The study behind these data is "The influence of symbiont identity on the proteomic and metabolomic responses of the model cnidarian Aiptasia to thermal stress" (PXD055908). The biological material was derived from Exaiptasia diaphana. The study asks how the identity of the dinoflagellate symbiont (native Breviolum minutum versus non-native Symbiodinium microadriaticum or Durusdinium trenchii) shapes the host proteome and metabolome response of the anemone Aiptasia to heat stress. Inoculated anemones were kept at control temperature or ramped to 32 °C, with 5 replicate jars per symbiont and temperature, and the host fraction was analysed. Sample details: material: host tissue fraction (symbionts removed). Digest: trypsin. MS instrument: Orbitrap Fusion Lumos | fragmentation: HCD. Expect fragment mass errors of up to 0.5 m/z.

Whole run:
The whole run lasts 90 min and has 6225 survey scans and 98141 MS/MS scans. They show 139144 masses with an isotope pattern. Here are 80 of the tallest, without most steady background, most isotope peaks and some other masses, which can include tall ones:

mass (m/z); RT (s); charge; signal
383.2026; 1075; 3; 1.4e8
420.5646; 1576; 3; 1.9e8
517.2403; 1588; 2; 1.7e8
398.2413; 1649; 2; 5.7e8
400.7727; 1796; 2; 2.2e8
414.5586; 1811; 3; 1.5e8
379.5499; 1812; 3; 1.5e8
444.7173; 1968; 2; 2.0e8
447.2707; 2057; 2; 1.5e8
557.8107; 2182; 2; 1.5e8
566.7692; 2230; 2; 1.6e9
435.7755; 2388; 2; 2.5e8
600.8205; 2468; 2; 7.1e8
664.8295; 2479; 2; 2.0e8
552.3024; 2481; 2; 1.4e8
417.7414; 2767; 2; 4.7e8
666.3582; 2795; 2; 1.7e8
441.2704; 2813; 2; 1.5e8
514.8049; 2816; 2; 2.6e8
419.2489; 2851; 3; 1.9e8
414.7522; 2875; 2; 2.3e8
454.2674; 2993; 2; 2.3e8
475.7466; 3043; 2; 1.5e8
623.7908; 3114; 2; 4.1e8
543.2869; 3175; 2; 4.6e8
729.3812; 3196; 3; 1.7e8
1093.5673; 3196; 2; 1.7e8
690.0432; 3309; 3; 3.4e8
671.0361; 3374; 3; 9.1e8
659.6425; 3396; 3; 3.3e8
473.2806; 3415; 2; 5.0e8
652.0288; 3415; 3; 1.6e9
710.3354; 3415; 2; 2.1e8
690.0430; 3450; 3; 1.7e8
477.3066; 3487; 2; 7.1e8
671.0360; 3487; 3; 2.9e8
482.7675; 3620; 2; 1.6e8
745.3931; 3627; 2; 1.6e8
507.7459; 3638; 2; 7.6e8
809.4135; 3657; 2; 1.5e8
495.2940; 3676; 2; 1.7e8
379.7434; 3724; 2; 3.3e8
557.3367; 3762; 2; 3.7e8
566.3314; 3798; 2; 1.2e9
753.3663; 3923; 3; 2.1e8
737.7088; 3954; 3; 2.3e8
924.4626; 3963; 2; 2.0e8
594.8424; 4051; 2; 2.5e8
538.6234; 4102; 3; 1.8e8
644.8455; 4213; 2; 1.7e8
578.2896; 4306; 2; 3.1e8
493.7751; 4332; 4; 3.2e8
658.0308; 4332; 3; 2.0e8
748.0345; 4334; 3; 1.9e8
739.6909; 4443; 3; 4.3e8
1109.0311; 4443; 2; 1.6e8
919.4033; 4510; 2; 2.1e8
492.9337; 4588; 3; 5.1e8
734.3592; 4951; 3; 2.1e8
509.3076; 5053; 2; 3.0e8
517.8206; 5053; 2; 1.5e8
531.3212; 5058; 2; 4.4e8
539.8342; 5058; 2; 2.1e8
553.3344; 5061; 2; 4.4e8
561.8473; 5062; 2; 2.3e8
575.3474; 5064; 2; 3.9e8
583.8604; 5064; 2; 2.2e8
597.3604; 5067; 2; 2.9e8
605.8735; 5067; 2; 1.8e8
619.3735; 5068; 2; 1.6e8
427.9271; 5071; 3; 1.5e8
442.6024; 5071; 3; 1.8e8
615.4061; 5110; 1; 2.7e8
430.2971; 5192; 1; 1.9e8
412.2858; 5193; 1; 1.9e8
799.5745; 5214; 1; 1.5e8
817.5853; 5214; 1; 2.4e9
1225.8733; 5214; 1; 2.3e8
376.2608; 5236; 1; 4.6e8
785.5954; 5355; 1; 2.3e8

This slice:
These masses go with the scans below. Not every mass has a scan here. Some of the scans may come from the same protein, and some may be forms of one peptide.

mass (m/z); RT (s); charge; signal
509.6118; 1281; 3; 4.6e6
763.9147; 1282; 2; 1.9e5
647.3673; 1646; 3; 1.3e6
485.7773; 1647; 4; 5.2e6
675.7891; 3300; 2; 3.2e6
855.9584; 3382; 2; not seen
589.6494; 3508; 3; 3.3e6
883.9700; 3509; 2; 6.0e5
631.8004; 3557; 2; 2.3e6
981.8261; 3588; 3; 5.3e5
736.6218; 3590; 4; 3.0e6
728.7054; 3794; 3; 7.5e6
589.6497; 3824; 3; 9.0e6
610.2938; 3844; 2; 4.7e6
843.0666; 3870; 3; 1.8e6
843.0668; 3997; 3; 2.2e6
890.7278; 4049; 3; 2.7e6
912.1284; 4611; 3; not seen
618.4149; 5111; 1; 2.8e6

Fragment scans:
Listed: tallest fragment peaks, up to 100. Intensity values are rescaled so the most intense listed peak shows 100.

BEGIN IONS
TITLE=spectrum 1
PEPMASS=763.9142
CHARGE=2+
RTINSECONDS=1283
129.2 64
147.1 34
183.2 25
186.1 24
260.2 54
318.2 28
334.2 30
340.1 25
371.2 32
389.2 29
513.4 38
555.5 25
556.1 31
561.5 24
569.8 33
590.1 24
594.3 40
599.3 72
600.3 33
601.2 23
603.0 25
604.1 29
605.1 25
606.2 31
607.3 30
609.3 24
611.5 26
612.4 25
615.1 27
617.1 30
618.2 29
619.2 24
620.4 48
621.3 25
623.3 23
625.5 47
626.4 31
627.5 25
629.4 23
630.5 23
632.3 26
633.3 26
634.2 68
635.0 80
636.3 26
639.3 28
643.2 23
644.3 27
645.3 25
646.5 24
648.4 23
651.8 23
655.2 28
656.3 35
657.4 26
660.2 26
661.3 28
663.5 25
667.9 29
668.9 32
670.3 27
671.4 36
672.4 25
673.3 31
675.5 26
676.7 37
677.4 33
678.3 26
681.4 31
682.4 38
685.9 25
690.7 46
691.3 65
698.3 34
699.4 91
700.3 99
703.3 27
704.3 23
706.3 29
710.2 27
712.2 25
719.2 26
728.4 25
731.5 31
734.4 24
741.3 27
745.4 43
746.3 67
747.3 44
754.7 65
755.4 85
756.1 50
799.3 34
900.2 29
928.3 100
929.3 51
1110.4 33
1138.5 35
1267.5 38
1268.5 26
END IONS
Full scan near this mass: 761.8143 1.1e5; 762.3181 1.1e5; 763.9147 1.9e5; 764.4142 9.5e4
Suggested sequence: RPSSNKEEPIELK
Probability correct: 0.99
Protein: Calponin-homology (CH) domain-containing protein (A0A913WYH0)
Fragment ions:
129.2 a1 or y1-H2O
147.1 y1
260.2 y2
389.2 y3
599.3 y5
600.3 y5 M+1
670.3 b6
685.9 y12²⁺
728.4 y6
754.7 prec-H2O²⁺
799.3 b7
928.3 b8
929.3 b8 M+1
1138.5 b10
1267.5 b11
1268.5 b11 M+1

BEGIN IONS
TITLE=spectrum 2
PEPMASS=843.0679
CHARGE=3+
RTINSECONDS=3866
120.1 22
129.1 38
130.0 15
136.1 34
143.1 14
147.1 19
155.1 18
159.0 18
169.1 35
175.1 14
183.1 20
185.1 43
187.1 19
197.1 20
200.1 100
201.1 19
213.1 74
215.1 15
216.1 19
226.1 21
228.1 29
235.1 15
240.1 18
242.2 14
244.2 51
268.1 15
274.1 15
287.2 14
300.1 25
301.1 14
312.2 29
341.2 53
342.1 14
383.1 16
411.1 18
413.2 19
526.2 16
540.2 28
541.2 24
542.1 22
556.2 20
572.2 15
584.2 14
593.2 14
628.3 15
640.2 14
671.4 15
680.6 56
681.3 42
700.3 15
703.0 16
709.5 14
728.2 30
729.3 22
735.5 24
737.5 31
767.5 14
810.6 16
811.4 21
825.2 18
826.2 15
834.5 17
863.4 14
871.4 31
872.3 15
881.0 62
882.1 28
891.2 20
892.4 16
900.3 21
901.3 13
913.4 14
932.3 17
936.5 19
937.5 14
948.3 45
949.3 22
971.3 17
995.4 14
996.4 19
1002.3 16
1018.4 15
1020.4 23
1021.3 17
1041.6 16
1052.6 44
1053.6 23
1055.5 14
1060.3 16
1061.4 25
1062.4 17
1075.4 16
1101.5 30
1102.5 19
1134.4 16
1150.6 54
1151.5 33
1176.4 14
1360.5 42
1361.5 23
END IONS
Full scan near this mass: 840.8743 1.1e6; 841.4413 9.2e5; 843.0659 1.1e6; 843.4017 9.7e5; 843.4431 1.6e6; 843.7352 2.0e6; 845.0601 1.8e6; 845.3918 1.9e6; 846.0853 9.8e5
Suggested sequence: NIPVDVEPQKDGTYAC(cam)FYE(cam)PK
Probability correct: 0.75
Also possible: none of these, probability 0.25
Protein: Calponin-homology (CH) domain-containing protein (A0A913WYH0), if the peptide is right
Fragment ions:
120.1 imm(F)
129.1 y1-H2O
136.1 imm(Y)
147.1 y1
200.1 a2
226.1 y2-H2O
228.1 b2
244.2 y2
413.2 y3-NH3
593.2 y4
767.5 b7
881.0 y14²⁺
900.3 y6
901.3 y6 M+1
971.3 y7
1052.6 y17²⁺
1134.4 y8
1150.6 y19²⁺

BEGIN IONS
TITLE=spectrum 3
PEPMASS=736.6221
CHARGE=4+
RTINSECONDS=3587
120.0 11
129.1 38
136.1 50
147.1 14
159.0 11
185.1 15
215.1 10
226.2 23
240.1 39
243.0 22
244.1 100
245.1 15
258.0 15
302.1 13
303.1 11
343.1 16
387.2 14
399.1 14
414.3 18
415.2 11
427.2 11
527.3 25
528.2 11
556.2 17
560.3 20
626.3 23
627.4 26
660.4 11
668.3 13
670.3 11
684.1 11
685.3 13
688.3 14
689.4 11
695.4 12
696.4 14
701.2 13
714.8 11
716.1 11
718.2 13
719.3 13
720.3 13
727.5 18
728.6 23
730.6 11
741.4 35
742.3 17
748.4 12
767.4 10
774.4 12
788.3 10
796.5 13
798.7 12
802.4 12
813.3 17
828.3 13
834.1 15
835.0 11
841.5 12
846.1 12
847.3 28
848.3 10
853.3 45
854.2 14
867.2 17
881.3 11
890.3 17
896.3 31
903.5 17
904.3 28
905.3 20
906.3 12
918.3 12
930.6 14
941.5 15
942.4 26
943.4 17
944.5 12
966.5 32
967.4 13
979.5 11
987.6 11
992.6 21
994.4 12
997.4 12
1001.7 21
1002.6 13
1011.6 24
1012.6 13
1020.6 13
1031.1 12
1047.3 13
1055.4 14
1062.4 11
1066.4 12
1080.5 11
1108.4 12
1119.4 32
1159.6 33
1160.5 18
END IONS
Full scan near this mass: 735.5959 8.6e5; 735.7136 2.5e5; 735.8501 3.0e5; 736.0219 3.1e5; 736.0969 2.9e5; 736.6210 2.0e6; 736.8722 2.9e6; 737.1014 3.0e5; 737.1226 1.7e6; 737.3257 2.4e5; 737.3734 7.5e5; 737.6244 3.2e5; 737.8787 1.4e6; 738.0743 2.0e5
Suggested sequence: GSLEGPSGKEPVDVKDNGDGTYDVLAVPK
Probability correct: 0.99
Protein: Calponin-homology (CH) domain-containing protein (A0A913WYH0)
Fragment ions:
129.1 y1-H2O
136.1 imm(Y)
147.1 y1
240.1 b3-H2O
244.1 y2
258.0 b3
343.1 y3
387.2 b4
414.3 y4
527.3 y5
528.2 y5 M+1
626.3 y6
627.4 b13²⁺
685.3 b8
741.4 y7
742.3 y7 M+1
796.5 y15²⁺
813.3 b9
853.3 y25³⁺
896.3 y26³⁺
903.5 y17²⁺
941.5 b19²⁺
942.4 b10
943.4 b10 M+1
1001.7 y19²⁺
1020.6 b21²⁺
1062.4 y10
1159.6 b23²⁺

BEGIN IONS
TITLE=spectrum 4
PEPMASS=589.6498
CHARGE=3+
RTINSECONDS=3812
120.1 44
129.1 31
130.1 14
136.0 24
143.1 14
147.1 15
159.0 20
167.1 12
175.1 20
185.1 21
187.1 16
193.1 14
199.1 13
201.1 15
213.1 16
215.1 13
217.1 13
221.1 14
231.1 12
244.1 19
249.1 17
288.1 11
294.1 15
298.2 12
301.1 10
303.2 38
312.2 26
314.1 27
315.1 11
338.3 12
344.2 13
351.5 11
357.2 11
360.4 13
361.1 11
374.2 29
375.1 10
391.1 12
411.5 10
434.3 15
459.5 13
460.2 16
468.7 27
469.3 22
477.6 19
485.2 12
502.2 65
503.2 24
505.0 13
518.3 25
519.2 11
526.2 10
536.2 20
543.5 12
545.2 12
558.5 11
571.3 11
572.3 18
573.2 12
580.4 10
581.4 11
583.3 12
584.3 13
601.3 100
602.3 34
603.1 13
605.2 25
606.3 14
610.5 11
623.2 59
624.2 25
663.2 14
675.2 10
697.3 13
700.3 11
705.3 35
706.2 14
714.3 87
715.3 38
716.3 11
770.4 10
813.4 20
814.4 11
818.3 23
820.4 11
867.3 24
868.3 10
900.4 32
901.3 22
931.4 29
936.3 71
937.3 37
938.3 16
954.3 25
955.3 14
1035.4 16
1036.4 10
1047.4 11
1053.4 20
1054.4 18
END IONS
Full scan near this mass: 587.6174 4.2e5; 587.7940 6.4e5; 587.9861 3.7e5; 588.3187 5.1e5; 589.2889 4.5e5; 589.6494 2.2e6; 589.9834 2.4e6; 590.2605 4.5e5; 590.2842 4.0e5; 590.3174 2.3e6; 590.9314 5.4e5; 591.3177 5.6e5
Suggested sequence: H(cam)VQNSPFSVLVQAQR
Probability correct: 0.65
Also possible: (cam)-HVQNSPFSVLVQAQR, probability 0.05; none of these, probability 0.30
The peaks do not settle the modification site.
Protein: Calponin-homology (CH) domain-containing protein (A0A913WYH0), if the peptide is right
Fragment ions (best match):
120.1 imm(F)
175.1 y1
294.1 b2
303.2 y2
312.2 b5²⁺
374.2 y3
375.1 y3 M+1
434.3 b7²⁺
485.2 y4-NH3
502.2 y4
503.2 y4 M+1
536.2 b4
584.3 y5-NH3 or b10²⁺
601.3 y5
602.3 y5 M+1
605.2 b5-H2O
623.2 b5
624.2 b5 M+1
697.3 b12²⁺ or y6-NH3
714.3 y6
715.3 y6 M+1
813.4 y7
814.4 y7 M+1
867.3 b7
868.3 b7 M+1
900.4 y8
901.3 y8 M+1
954.3 b8
955.3 b8 M+1
1053.4 b9

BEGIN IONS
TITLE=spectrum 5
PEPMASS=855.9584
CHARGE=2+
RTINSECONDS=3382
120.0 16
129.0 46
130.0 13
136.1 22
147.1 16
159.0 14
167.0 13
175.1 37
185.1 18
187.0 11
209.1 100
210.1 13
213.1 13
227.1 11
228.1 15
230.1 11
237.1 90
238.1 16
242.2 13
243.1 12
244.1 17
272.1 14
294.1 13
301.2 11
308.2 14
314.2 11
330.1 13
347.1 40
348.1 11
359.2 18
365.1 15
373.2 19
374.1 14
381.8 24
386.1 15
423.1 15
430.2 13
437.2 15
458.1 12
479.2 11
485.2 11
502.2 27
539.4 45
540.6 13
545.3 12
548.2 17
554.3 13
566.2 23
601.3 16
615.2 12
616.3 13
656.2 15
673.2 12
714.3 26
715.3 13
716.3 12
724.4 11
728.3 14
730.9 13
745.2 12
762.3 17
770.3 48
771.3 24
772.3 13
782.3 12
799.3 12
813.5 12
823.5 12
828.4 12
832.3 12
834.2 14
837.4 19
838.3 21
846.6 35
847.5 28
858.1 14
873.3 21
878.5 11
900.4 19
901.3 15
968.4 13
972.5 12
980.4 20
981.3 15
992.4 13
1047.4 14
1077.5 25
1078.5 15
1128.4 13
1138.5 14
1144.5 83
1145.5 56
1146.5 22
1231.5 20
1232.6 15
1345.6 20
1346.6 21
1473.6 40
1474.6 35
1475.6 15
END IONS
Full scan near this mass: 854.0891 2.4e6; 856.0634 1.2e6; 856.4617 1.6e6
Suggested sequence: HVQNSPFSVLVQAQR at M+1
Probability correct: 0.99
Protein: Calponin-homology (CH) domain-containing protein (A0A913WYH0)
Fragment ions:
120.0 imm(F)
175.1 y1
209.1 a2
237.1 b2
347.1 b3-H2O
365.1 b3
374.1 y3
479.2 b4
485.2 y4-NH3
502.2 y4
548.2 b5-H2O
566.2 b5
601.3 y5
616.3 y11²⁺
714.3 y6
715.3 y6 M+1
813.5 y7
846.6 prec-H2O²⁺
900.4 y8
1047.4 y9
1144.5 y10
1145.5 y10 M+1
1231.5 y11
1232.6 y11 M+1
1345.6 y12
1346.6 y12 M+1
1473.6 y13
1474.6 y13 M+1

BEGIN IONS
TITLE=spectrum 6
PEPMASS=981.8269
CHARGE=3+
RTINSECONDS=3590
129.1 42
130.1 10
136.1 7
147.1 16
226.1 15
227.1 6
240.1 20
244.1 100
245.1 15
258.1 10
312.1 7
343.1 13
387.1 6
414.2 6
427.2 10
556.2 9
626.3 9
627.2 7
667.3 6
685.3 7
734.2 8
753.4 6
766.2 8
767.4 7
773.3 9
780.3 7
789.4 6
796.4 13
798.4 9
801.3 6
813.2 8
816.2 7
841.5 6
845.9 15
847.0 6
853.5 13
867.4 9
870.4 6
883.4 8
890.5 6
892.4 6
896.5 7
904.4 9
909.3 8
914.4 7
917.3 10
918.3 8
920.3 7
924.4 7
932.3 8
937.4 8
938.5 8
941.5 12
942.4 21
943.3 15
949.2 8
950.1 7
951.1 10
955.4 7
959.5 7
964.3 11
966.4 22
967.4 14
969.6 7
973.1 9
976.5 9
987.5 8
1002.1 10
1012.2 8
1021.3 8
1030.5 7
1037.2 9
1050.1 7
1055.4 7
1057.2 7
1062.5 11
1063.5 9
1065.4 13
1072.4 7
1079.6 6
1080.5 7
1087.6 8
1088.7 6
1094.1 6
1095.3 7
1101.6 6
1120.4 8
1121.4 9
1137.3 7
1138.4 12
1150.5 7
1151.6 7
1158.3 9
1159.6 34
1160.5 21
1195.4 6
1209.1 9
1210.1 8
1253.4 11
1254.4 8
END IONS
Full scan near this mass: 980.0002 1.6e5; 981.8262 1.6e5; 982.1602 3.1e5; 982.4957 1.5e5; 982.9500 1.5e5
Same neutral mass as scan 3, in a different charge state and at about the same time. Recurring here: that scan's b19²⁺, b23²⁺, y1, y2, y3, y4, y6 and y10.
Suggested sequence: GSLEGPSGKEPVDVKDNGDGTYDVLAVPK
Probability correct: 0.99
Protein: Calponin-homology (CH) domain-containing protein (A0A913WYH0)
Fragment ions:
129.1 y1-H2O
136.1 imm(Y)
147.1 y1
226.1 y2-H2O
240.1 b3-H2O
244.1 y2
258.1 b3
343.1 y3
387.1 b4
414.2 y4
626.3 y6
667.3 b8-H2O
685.3 b8
796.4 y15²⁺ or b9-NH3
798.4 b16²⁺
813.2 b9
845.9 y16²⁺
904.4 y8
924.4 b10-H2O
941.5 b19²⁺
942.4 b10
943.3 b10 M+1
987.5 y9-H2O
1062.5 y10
1063.5 y10 M+1
1138.4 b12
1159.6 b23²⁺
1209.1 b24²⁺
1253.4 b13
1254.4 b13 M+1

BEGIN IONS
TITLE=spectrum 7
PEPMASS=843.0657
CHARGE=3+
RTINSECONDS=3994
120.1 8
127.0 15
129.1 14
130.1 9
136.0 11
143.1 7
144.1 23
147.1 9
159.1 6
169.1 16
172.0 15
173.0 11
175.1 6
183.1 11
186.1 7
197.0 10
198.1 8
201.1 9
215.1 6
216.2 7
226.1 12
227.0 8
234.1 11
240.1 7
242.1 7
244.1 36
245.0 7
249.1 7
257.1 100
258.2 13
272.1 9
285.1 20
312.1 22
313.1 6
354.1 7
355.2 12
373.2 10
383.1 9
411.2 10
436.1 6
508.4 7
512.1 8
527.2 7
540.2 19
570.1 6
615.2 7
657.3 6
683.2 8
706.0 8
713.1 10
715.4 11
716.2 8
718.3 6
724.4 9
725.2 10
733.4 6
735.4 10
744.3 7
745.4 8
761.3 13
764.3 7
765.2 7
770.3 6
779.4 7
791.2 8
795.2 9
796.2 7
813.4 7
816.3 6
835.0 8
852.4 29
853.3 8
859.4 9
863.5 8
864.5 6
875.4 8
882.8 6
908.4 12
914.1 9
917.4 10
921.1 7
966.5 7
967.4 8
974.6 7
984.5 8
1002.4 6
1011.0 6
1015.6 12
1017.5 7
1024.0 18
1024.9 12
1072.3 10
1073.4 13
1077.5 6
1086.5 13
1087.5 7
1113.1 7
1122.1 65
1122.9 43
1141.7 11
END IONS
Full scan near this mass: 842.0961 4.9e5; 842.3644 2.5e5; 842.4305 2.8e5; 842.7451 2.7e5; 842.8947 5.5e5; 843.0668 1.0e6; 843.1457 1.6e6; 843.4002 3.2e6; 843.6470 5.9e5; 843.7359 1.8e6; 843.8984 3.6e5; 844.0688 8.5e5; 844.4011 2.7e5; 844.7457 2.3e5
Suggested sequence: (cam)-NIPVDVEPQKDGTYAC(cam)FYEPK
Probability correct: 0.90
Protein: Calponin-homology (CH) domain-containing protein (A0A913WYH0)
Fragment ions:
120.1 imm(F)
129.1 y1-H2O
136.0 imm(Y)
144.1 a1
147.1 y1
172.0 b1
226.1 y2-H2O
244.1 y2
257.1 a2
285.1 b2
354.1 a3
355.2 y3-H2O
373.2 y3
683.2 y5
852.4 y14²⁺
917.4 y15²⁺
966.5 y16²⁺
1024.0 y17²⁺
1073.4 y18²⁺
1077.5 y8
1122.1 y19²⁺

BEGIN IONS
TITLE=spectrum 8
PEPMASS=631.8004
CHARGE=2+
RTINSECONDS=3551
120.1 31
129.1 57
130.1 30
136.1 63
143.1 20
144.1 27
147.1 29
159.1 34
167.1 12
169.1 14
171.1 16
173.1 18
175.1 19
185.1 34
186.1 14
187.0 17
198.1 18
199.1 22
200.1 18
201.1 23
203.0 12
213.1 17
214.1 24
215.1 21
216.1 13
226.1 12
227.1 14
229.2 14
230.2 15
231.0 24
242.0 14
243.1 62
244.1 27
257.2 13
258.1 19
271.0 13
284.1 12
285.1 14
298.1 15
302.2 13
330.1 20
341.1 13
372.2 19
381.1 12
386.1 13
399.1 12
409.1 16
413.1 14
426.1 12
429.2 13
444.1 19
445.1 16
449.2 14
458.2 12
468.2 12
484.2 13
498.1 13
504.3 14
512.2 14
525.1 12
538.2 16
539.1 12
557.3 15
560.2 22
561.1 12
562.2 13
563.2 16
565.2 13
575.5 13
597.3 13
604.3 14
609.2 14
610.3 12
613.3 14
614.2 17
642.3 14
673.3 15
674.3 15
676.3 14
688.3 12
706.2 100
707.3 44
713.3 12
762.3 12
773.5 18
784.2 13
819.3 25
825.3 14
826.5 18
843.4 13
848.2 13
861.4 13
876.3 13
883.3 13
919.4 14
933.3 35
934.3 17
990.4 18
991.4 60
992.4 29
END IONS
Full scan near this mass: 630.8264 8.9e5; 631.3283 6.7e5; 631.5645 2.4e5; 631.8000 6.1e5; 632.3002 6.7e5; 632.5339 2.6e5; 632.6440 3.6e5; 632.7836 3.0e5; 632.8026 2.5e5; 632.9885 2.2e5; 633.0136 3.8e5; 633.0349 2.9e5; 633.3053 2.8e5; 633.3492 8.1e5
Suggested sequence: DDVNLPAEFDK
Probability correct: 0.99
Protein: Calponin-homology (CH) domain-containing protein (A0A913WYH0)
Fragment ions:
120.1 imm(F)
129.1 y1-H2O
147.1 y1
203.0 a2
231.0 b2
302.2 a3
330.1 b3
409.1 y3
426.1 b4-H2O
444.1 b4
538.2 y4
557.3 b5
609.2 y5
688.3 y6-H2O
706.2 y6
707.3 y6 M+1
819.3 y7
933.3 y8
934.3 y8 M+1

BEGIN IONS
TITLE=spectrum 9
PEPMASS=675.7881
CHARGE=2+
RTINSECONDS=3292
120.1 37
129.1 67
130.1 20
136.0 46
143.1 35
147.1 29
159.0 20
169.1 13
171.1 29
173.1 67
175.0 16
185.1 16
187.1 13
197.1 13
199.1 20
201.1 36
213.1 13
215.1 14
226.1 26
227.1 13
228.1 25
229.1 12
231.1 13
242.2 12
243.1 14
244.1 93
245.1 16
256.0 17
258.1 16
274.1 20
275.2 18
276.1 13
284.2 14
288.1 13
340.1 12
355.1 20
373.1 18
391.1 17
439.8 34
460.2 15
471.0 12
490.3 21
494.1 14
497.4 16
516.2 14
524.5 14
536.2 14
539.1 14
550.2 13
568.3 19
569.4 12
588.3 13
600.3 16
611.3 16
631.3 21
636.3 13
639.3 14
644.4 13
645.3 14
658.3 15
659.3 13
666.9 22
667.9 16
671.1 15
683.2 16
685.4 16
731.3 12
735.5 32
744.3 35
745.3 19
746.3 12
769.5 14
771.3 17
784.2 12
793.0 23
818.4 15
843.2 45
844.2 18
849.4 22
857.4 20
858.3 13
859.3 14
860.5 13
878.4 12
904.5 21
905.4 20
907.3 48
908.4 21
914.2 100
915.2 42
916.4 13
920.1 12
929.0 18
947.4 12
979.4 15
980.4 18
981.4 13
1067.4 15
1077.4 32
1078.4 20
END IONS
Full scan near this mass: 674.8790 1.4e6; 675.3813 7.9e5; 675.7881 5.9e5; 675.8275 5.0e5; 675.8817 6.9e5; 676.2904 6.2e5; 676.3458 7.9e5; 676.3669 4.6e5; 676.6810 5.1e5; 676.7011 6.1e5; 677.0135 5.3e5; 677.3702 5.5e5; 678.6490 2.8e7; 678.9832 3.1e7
Against scan 7, the neutral mass is about 1176.61 Da lighter. Recurring here: scan 7's y1, y2, y3, y5 and y8.
Suggested sequence: DGTYAC(cam)FYEPK
Probability correct: 0.99
Protein: Calponin-homology (CH) domain-containing protein (A0A913WYH0)
Fragment ions:
120.1 imm(F)
129.1 y1-H2O
136.0 imm(Y)
147.1 y1
173.1 b2
226.1 y2-H2O
244.1 y2
256.0 b3-H2O
274.1 b3
373.1 y3
536.2 y4
666.9 prec-H2O²⁺
683.2 y5
843.2 y6
844.2 y6 M+1
914.2 y7
915.2 y7 M+1
1077.4 y8
1078.4 y8 M+1

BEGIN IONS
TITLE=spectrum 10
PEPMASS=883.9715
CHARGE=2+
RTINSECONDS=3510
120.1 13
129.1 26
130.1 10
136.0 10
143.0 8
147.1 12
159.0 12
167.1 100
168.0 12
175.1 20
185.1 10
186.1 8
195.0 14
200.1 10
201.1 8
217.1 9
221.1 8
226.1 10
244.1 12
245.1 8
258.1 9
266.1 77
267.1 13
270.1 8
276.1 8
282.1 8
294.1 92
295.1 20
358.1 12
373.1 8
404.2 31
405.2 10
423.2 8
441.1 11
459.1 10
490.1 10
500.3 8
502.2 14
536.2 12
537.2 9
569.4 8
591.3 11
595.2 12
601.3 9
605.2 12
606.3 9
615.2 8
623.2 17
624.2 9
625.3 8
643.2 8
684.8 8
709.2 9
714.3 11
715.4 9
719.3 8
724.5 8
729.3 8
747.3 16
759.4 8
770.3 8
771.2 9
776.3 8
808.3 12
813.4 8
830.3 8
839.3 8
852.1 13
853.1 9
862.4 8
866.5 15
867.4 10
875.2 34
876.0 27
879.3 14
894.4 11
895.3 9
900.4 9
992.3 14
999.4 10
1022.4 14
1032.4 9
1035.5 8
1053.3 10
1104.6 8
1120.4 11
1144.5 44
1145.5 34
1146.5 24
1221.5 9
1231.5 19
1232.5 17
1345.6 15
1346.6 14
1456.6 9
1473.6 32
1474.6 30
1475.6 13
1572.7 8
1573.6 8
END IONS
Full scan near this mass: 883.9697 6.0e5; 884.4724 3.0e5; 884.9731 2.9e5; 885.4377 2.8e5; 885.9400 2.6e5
Suggested sequence: H(cam)VQNSPFSVLVQAQR
Probability correct: 0.65
Also possible: (cam)-HVQNSPFSVLVQAQR, probability 0.25
The peaks do not settle the modification site.
Protein: Calponin-homology (CH) domain-containing protein (A0A913WYH0)
Fragment ions (best match):
120.1 imm(F)
167.1 a1
175.1 y1
266.1 a2
276.1 b2-H2O
294.1 b2
404.2 b3-H2O
502.2 y4
536.2 b4
595.2 a5
601.3 y5
605.2 b5-H2O
623.2 b5
624.2 b5 M+1
714.3 y6
813.4 y7
839.3 a7
875.2 prec-H2O²⁺
900.4 y8
1035.5 b9-H2O
1053.3 b9
1144.5 y10
1145.5 y10 M+1
1231.5 y11
1232.5 y11 M+1
1345.6 y12
1346.6 y12 M+1
1456.6 y13-NH3
1473.6 y13
1474.6 y13 M+1
1572.7 y14
1573.6 y14 M+1

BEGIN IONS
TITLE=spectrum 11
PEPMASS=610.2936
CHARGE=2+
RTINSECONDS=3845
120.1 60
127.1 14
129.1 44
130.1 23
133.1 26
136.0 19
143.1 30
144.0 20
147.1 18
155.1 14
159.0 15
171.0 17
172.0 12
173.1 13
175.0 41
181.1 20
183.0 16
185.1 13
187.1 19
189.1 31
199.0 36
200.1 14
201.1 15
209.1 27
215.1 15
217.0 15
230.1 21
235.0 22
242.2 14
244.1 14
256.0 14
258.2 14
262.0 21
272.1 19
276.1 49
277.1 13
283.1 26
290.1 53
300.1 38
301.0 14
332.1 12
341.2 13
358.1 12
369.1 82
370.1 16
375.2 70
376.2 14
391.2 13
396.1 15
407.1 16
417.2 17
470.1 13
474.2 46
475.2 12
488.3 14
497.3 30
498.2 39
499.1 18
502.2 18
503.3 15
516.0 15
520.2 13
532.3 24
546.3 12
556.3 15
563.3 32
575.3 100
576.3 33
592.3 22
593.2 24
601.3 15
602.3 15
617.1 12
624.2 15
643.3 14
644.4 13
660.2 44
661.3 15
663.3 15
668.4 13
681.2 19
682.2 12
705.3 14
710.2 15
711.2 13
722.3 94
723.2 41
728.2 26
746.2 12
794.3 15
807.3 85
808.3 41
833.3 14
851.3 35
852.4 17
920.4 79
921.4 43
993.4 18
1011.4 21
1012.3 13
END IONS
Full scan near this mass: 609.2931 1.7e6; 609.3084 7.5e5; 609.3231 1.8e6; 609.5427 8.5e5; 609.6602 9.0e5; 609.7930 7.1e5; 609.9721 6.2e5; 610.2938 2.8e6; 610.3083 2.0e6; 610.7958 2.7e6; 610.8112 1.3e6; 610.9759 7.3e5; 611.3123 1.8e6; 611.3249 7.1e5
Suggested sequence: (pyro)-QPC(cam)EFTVVTR
Probability correct: 0.99
Protein: Calponin-homology (CH) domain-containing protein (A0A913WYH0)
Fragment ions:
120.1 imm(F)
175.0 y1
181.1 a2
209.1 b2
276.1 y2
358.1 y3-NH3
369.1 b3
370.1 b3 M+1
375.2 y3
376.2 y3 M+1
470.1 a4
474.2 y4
475.2 y4 M+1
498.2 b4
575.3 y5
576.3 y5 M+1
601.3 prec-H2O²⁺
722.3 y6
723.2 y6 M+1
746.2 b6
851.3 y7
852.4 y7 M+1
993.4 y8-H2O
1011.4 y8
1012.3 y8 M+1

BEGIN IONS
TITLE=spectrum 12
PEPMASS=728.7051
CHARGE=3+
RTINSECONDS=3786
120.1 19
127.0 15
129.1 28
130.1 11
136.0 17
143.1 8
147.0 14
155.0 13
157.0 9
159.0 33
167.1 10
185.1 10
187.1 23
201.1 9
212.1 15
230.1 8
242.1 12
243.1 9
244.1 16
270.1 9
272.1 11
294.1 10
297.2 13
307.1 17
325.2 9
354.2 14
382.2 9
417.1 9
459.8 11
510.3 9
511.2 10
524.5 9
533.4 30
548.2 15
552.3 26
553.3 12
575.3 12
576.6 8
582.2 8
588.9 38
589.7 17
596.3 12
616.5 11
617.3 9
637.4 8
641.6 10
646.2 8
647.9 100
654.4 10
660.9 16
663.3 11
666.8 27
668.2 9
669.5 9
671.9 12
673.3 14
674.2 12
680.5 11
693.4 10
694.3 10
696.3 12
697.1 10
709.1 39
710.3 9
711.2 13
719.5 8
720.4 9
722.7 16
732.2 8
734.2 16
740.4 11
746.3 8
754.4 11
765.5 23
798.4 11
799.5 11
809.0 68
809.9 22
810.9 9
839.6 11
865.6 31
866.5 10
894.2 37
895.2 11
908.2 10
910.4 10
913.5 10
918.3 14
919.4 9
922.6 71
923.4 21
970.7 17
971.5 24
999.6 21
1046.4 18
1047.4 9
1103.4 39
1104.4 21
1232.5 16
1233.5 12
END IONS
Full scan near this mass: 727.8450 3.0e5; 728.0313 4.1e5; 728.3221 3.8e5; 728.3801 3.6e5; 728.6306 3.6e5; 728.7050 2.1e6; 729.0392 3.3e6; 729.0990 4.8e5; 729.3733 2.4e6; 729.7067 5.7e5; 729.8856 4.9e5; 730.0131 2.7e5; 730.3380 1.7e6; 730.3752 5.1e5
Suggested sequence: DAGPGGLSLAIEGPSKADIQC(cam)K
Probability correct: 0.99
Protein: Calponin-homology (CH) domain-containing protein (A0A913WYH0)
Fragment ions:
147.0 y1
159.0 a2
187.1 b2
244.1 b3
307.1 y2
417.1 y3-H2O
548.2 y4
647.9 y19³⁺
663.3 y5
673.3 y12²⁺
709.1 y13²⁺
734.2 y6
765.5 y14²⁺
809.0 y15²⁺
865.6 y16²⁺
894.2 y17²⁺
922.6 y18²⁺
999.6 y20²⁺
1046.4 y9
1047.4 y9 M+1
1103.4 y10
1104.4 y10 M+1
1232.5 y11
1233.5 y11 M+1

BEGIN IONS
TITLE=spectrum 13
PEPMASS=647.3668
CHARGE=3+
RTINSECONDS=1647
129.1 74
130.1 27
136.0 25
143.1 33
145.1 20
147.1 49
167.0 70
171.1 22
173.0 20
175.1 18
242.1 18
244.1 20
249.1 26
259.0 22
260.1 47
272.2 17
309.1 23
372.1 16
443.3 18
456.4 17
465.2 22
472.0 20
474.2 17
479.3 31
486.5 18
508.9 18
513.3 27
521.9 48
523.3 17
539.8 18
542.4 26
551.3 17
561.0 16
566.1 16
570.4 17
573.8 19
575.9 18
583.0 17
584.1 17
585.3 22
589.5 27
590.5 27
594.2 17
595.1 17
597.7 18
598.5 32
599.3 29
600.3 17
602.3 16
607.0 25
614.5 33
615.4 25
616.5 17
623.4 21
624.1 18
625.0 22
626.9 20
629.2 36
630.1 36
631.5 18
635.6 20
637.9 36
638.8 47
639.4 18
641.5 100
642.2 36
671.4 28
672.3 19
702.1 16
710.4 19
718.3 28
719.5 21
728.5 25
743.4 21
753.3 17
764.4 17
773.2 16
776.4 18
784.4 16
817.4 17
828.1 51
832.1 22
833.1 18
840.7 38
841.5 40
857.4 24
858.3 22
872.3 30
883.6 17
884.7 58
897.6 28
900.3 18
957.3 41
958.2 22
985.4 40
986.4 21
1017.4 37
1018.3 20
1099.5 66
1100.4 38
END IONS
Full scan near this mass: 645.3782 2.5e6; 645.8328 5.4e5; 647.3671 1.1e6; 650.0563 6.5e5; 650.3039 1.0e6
Against scan 1, the neutral mass is about 413.26 Da heavier. The peaks in common include that scan's y1, y2, y5 and y6.
Suggested sequence: ATIKRPSSNKEEPIELK
Probability correct: 0.99
Protein: Calponin-homology (CH) domain-containing protein (A0A913WYH0)
Fragment ions:
129.1 y1-H2O
145.1 a2
147.1 y1
173.0 b2
242.1 y2-H2O
260.1 y2
542.4 b10²⁺
570.4 b5
594.2 y10²⁺
599.3 y5
607.0 b11²⁺
639.4 a6
641.5 prec-H2O³⁺
671.4 b12²⁺
728.5 y6
776.4 b14²⁺
828.1 y14²⁺
840.7 b15²⁺
841.5 b8
857.4 y7
884.7 y15²⁺
897.6 b16²⁺
985.4 y8
986.4 y8 M+1
1099.5 y9
1100.4 y9 M+1

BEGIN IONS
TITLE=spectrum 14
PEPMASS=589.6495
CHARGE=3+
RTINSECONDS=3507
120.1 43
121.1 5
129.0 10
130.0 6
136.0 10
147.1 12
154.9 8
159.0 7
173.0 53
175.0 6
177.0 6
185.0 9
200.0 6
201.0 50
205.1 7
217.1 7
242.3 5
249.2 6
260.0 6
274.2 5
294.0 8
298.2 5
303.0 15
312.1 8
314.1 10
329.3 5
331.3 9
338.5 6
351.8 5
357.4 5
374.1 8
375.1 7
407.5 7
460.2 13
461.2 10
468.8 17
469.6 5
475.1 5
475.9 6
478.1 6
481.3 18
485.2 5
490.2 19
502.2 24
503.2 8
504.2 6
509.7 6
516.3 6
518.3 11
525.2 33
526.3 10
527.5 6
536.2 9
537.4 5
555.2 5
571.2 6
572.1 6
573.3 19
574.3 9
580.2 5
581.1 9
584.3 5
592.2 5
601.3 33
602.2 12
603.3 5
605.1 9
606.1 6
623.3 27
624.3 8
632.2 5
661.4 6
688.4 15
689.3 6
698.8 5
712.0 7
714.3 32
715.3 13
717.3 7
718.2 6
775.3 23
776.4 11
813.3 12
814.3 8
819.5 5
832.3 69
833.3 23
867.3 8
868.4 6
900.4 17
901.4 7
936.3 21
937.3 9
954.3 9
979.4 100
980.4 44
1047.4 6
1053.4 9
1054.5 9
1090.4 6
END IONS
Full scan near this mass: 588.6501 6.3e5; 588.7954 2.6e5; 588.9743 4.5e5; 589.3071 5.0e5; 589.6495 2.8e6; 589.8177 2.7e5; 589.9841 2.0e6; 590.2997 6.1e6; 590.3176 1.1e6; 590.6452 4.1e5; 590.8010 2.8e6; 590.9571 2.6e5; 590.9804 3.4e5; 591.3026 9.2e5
Suggested sequence: H(cam)VQNSPFSVLVQAQR
Probability correct: 0.45
Also possible: (cam)-HVQNSPFSVLVQAQR, probability 0.25; none of these, probability 0.30
The peaks do not settle the modification site.
Protein: Calponin-homology (CH) domain-containing protein (A0A913WYH0), if the peptide is right
Fragment ions (best match):
120.1 imm(F)
175.0 y1
294.0 b2
303.0 y2
312.1 b5²⁺
374.1 y3
468.8 b8-H2O²⁺
502.2 y4
503.2 y4 M+1
518.3 b9-H2O²⁺ or b4-H2O
536.2 b4
573.3 y10²⁺
601.3 y5
602.2 y5 M+1
605.1 b5-H2O
623.3 b5
624.3 b5 M+1
688.4 b12-H2O²⁺
714.3 y6
715.3 y6 M+1
813.3 y7
814.3 y7 M+1
867.3 b7
900.4 y8
901.4 y8 M+1
936.3 b8-H2O
937.3 b8-H2O M+1
954.3 b8
1047.4 y9
1053.4 b9

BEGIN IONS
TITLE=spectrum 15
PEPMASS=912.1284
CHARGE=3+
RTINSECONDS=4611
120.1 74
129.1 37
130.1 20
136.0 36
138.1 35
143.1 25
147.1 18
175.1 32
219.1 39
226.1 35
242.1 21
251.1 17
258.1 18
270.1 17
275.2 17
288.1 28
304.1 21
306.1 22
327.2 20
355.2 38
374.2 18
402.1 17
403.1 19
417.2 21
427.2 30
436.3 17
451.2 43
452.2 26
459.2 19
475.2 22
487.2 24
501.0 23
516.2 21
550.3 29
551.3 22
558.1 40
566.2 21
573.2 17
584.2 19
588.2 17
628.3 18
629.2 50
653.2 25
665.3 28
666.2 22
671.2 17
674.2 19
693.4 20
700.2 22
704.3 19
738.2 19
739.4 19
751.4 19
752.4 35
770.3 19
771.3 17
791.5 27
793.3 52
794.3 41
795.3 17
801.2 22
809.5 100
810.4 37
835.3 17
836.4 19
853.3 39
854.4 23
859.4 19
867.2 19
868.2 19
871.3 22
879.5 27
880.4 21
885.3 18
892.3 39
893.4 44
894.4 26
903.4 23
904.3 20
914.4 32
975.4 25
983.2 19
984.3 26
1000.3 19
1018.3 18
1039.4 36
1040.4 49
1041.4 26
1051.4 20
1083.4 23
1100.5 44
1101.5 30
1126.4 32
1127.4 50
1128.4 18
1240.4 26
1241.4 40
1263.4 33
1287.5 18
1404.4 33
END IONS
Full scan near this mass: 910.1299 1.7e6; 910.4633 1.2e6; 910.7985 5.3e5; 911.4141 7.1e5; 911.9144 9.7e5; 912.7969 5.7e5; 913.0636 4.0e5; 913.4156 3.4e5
Suggested sequence: NPDGTVSVTFVPQEYGEYYLTVKK
Probability correct: 0.98
Protein: Calponin-homology (CH) domain-containing protein (A0A913WYH0)
Fragment ions:
120.1 imm(F)
129.1 y1-H2O
136.0 imm(Y)
138.1 y2²⁺
147.1 y1
275.2 y2
327.2 b3
374.2 y3
475.2 y4
566.2 b6-H2O
573.2 y14³⁺
584.2 b6
588.2 y5
653.2 b7-H2O
671.2 b7
751.4 y6
770.3 b8
809.5 y13²⁺
859.4 y14²⁺
871.3 b9
914.4 y7
983.2 y16²⁺
1018.3 b10
1100.5 y9
1101.5 y9 M+1
1263.4 y10

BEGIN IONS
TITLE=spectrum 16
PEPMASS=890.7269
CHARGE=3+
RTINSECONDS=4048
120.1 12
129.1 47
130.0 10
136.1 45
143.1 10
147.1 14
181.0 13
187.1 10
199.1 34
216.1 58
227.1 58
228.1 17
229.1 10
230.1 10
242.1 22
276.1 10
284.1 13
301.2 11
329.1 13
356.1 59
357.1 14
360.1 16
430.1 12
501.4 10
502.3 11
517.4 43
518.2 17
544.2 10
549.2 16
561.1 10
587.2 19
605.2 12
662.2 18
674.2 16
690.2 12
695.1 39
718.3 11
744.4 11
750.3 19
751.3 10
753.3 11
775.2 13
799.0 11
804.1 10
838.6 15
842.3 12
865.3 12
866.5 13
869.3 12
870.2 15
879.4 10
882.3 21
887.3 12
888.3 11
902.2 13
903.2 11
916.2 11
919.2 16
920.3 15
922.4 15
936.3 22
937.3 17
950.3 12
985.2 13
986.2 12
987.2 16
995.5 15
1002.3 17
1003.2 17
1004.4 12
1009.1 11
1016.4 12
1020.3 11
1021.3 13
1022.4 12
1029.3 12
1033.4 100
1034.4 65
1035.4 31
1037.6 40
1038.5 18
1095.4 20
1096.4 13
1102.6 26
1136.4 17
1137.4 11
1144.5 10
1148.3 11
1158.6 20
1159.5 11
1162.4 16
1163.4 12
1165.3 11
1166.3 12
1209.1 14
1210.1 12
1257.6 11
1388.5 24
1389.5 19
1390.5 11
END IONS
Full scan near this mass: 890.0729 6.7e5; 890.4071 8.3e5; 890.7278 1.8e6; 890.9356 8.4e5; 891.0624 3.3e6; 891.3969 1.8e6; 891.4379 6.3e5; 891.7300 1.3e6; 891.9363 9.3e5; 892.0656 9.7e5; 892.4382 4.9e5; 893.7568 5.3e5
Suggested sequence: DNGDGSC(cam)NVTYVPEEPGEYNINVK
Probability correct: 0.99
Protein: Calponin-homology (CH) domain-containing protein (A0A913WYH0)
Fragment ions:
136.1 imm(Y)
147.1 y1
360.1 y3
517.4 y9²⁺
587.2 y5
690.2 b13²⁺
695.1 y12²⁺
744.4 y13²⁺
750.3 y6
751.3 y6 M+1
879.4 y7
902.2 b9-NH3
919.2 b9
936.3 y8
937.3 y8 M+1
1002.3 b10-H2O
1020.3 b10
1033.4 y9
1034.4 y9 M+1
1144.5 y10-H2O
1162.4 y10
1163.4 y10 M+1
1165.3 b11-H2O
1166.3 b11-NH3
1388.5 y12
1389.5 y12 M+1

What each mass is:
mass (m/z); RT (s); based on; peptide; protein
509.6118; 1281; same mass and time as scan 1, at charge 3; RPSSNKEEPIELK; Calponin-homology (CH) domain-containing protein (A0A913WYH0)
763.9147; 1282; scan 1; RPSSNKEEPIELK; Calponin-homology (CH) domain-containing protein (A0A913WYH0)
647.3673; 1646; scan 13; ATIKRPSSNKEEPIELK; Calponin-homology (CH) domain-containing protein (A0A913WYH0)
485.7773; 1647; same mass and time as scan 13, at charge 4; ATIKRPSSNKEEPIELK; Calponin-homology (CH) domain-containing protein (A0A913WYH0)
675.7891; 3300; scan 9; DGTYAC(cam)FYEPK; Calponin-homology (CH) domain-containing protein (A0A913WYH0)
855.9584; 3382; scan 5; HVQNSPFSVLVQAQR at M+1; Calponin-homology (CH) domain-containing protein (A0A913WYH0)
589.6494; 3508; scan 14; H(cam)VQNSPFSVLVQAQR (only a guess); Calponin-homology (CH) domain-containing protein (A0A913WYH0), if the peptide is right
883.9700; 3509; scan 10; H(cam)VQNSPFSVLVQAQR (site uncertain); Calponin-homology (CH) domain-containing protein (A0A913WYH0)
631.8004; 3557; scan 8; DDVNLPAEFDK; Calponin-homology (CH) domain-containing protein (A0A913WYH0)
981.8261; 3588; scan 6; GSLEGPSGKEPVDVKDNGDGTYDVLAVPK; Calponin-homology (CH) domain-containing protein (A0A913WYH0)
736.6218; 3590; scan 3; GSLEGPSGKEPVDVKDNGDGTYDVLAVPK; Calponin-homology (CH) domain-containing protein (A0A913WYH0)
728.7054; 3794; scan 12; DAGPGGLSLAIEGPSKADIQC(cam)K; Calponin-homology (CH) domain-containing protein (A0A913WYH0)
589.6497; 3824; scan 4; H(cam)VQNSPFSVLVQAQR (uncertain); Calponin-homology (CH) domain-containing protein (A0A913WYH0), if the peptide is right
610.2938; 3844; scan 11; (pyro)-QPC(cam)EFTVVTR; Calponin-homology (CH) domain-containing protein (A0A913WYH0)
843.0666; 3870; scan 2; NIPVDVEPQKDGTYAC(cam)FYE(cam)PK (uncertain); Calponin-homology (CH) domain-containing protein (A0A913WYH0), if the peptide is right
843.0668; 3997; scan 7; (cam)-NIPVDVEPQKDGTYAC(cam)FYEPK; Calponin-homology (CH) domain-containing protein (A0A913WYH0)
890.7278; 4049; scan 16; DNGDGSC(cam)NVTYVPEEPGEYNINVK; Calponin-homology (CH) domain-containing protein (A0A913WYH0)
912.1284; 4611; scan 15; NPDGTVSVTFVPQEYGEYYLTVKK; Calponin-homology (CH) domain-containing protein (A0A913WYH0)
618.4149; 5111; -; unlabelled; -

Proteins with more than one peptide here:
- Scans 1, 3, 5, 6, 7, 8, 9, 10, 11, 12, 13, 15 and 16: 11 peptides of Calponin-homology (CH) domain-containing protein (A0A913WYH0). These scans cover residues 1774-1794, 1870-1898, 1945-2000, 2098-2112, 2159-2182, 2217-2227 and 2230-2246 of its 3233 residues. Scans 2, 4 and 14 may belong here too.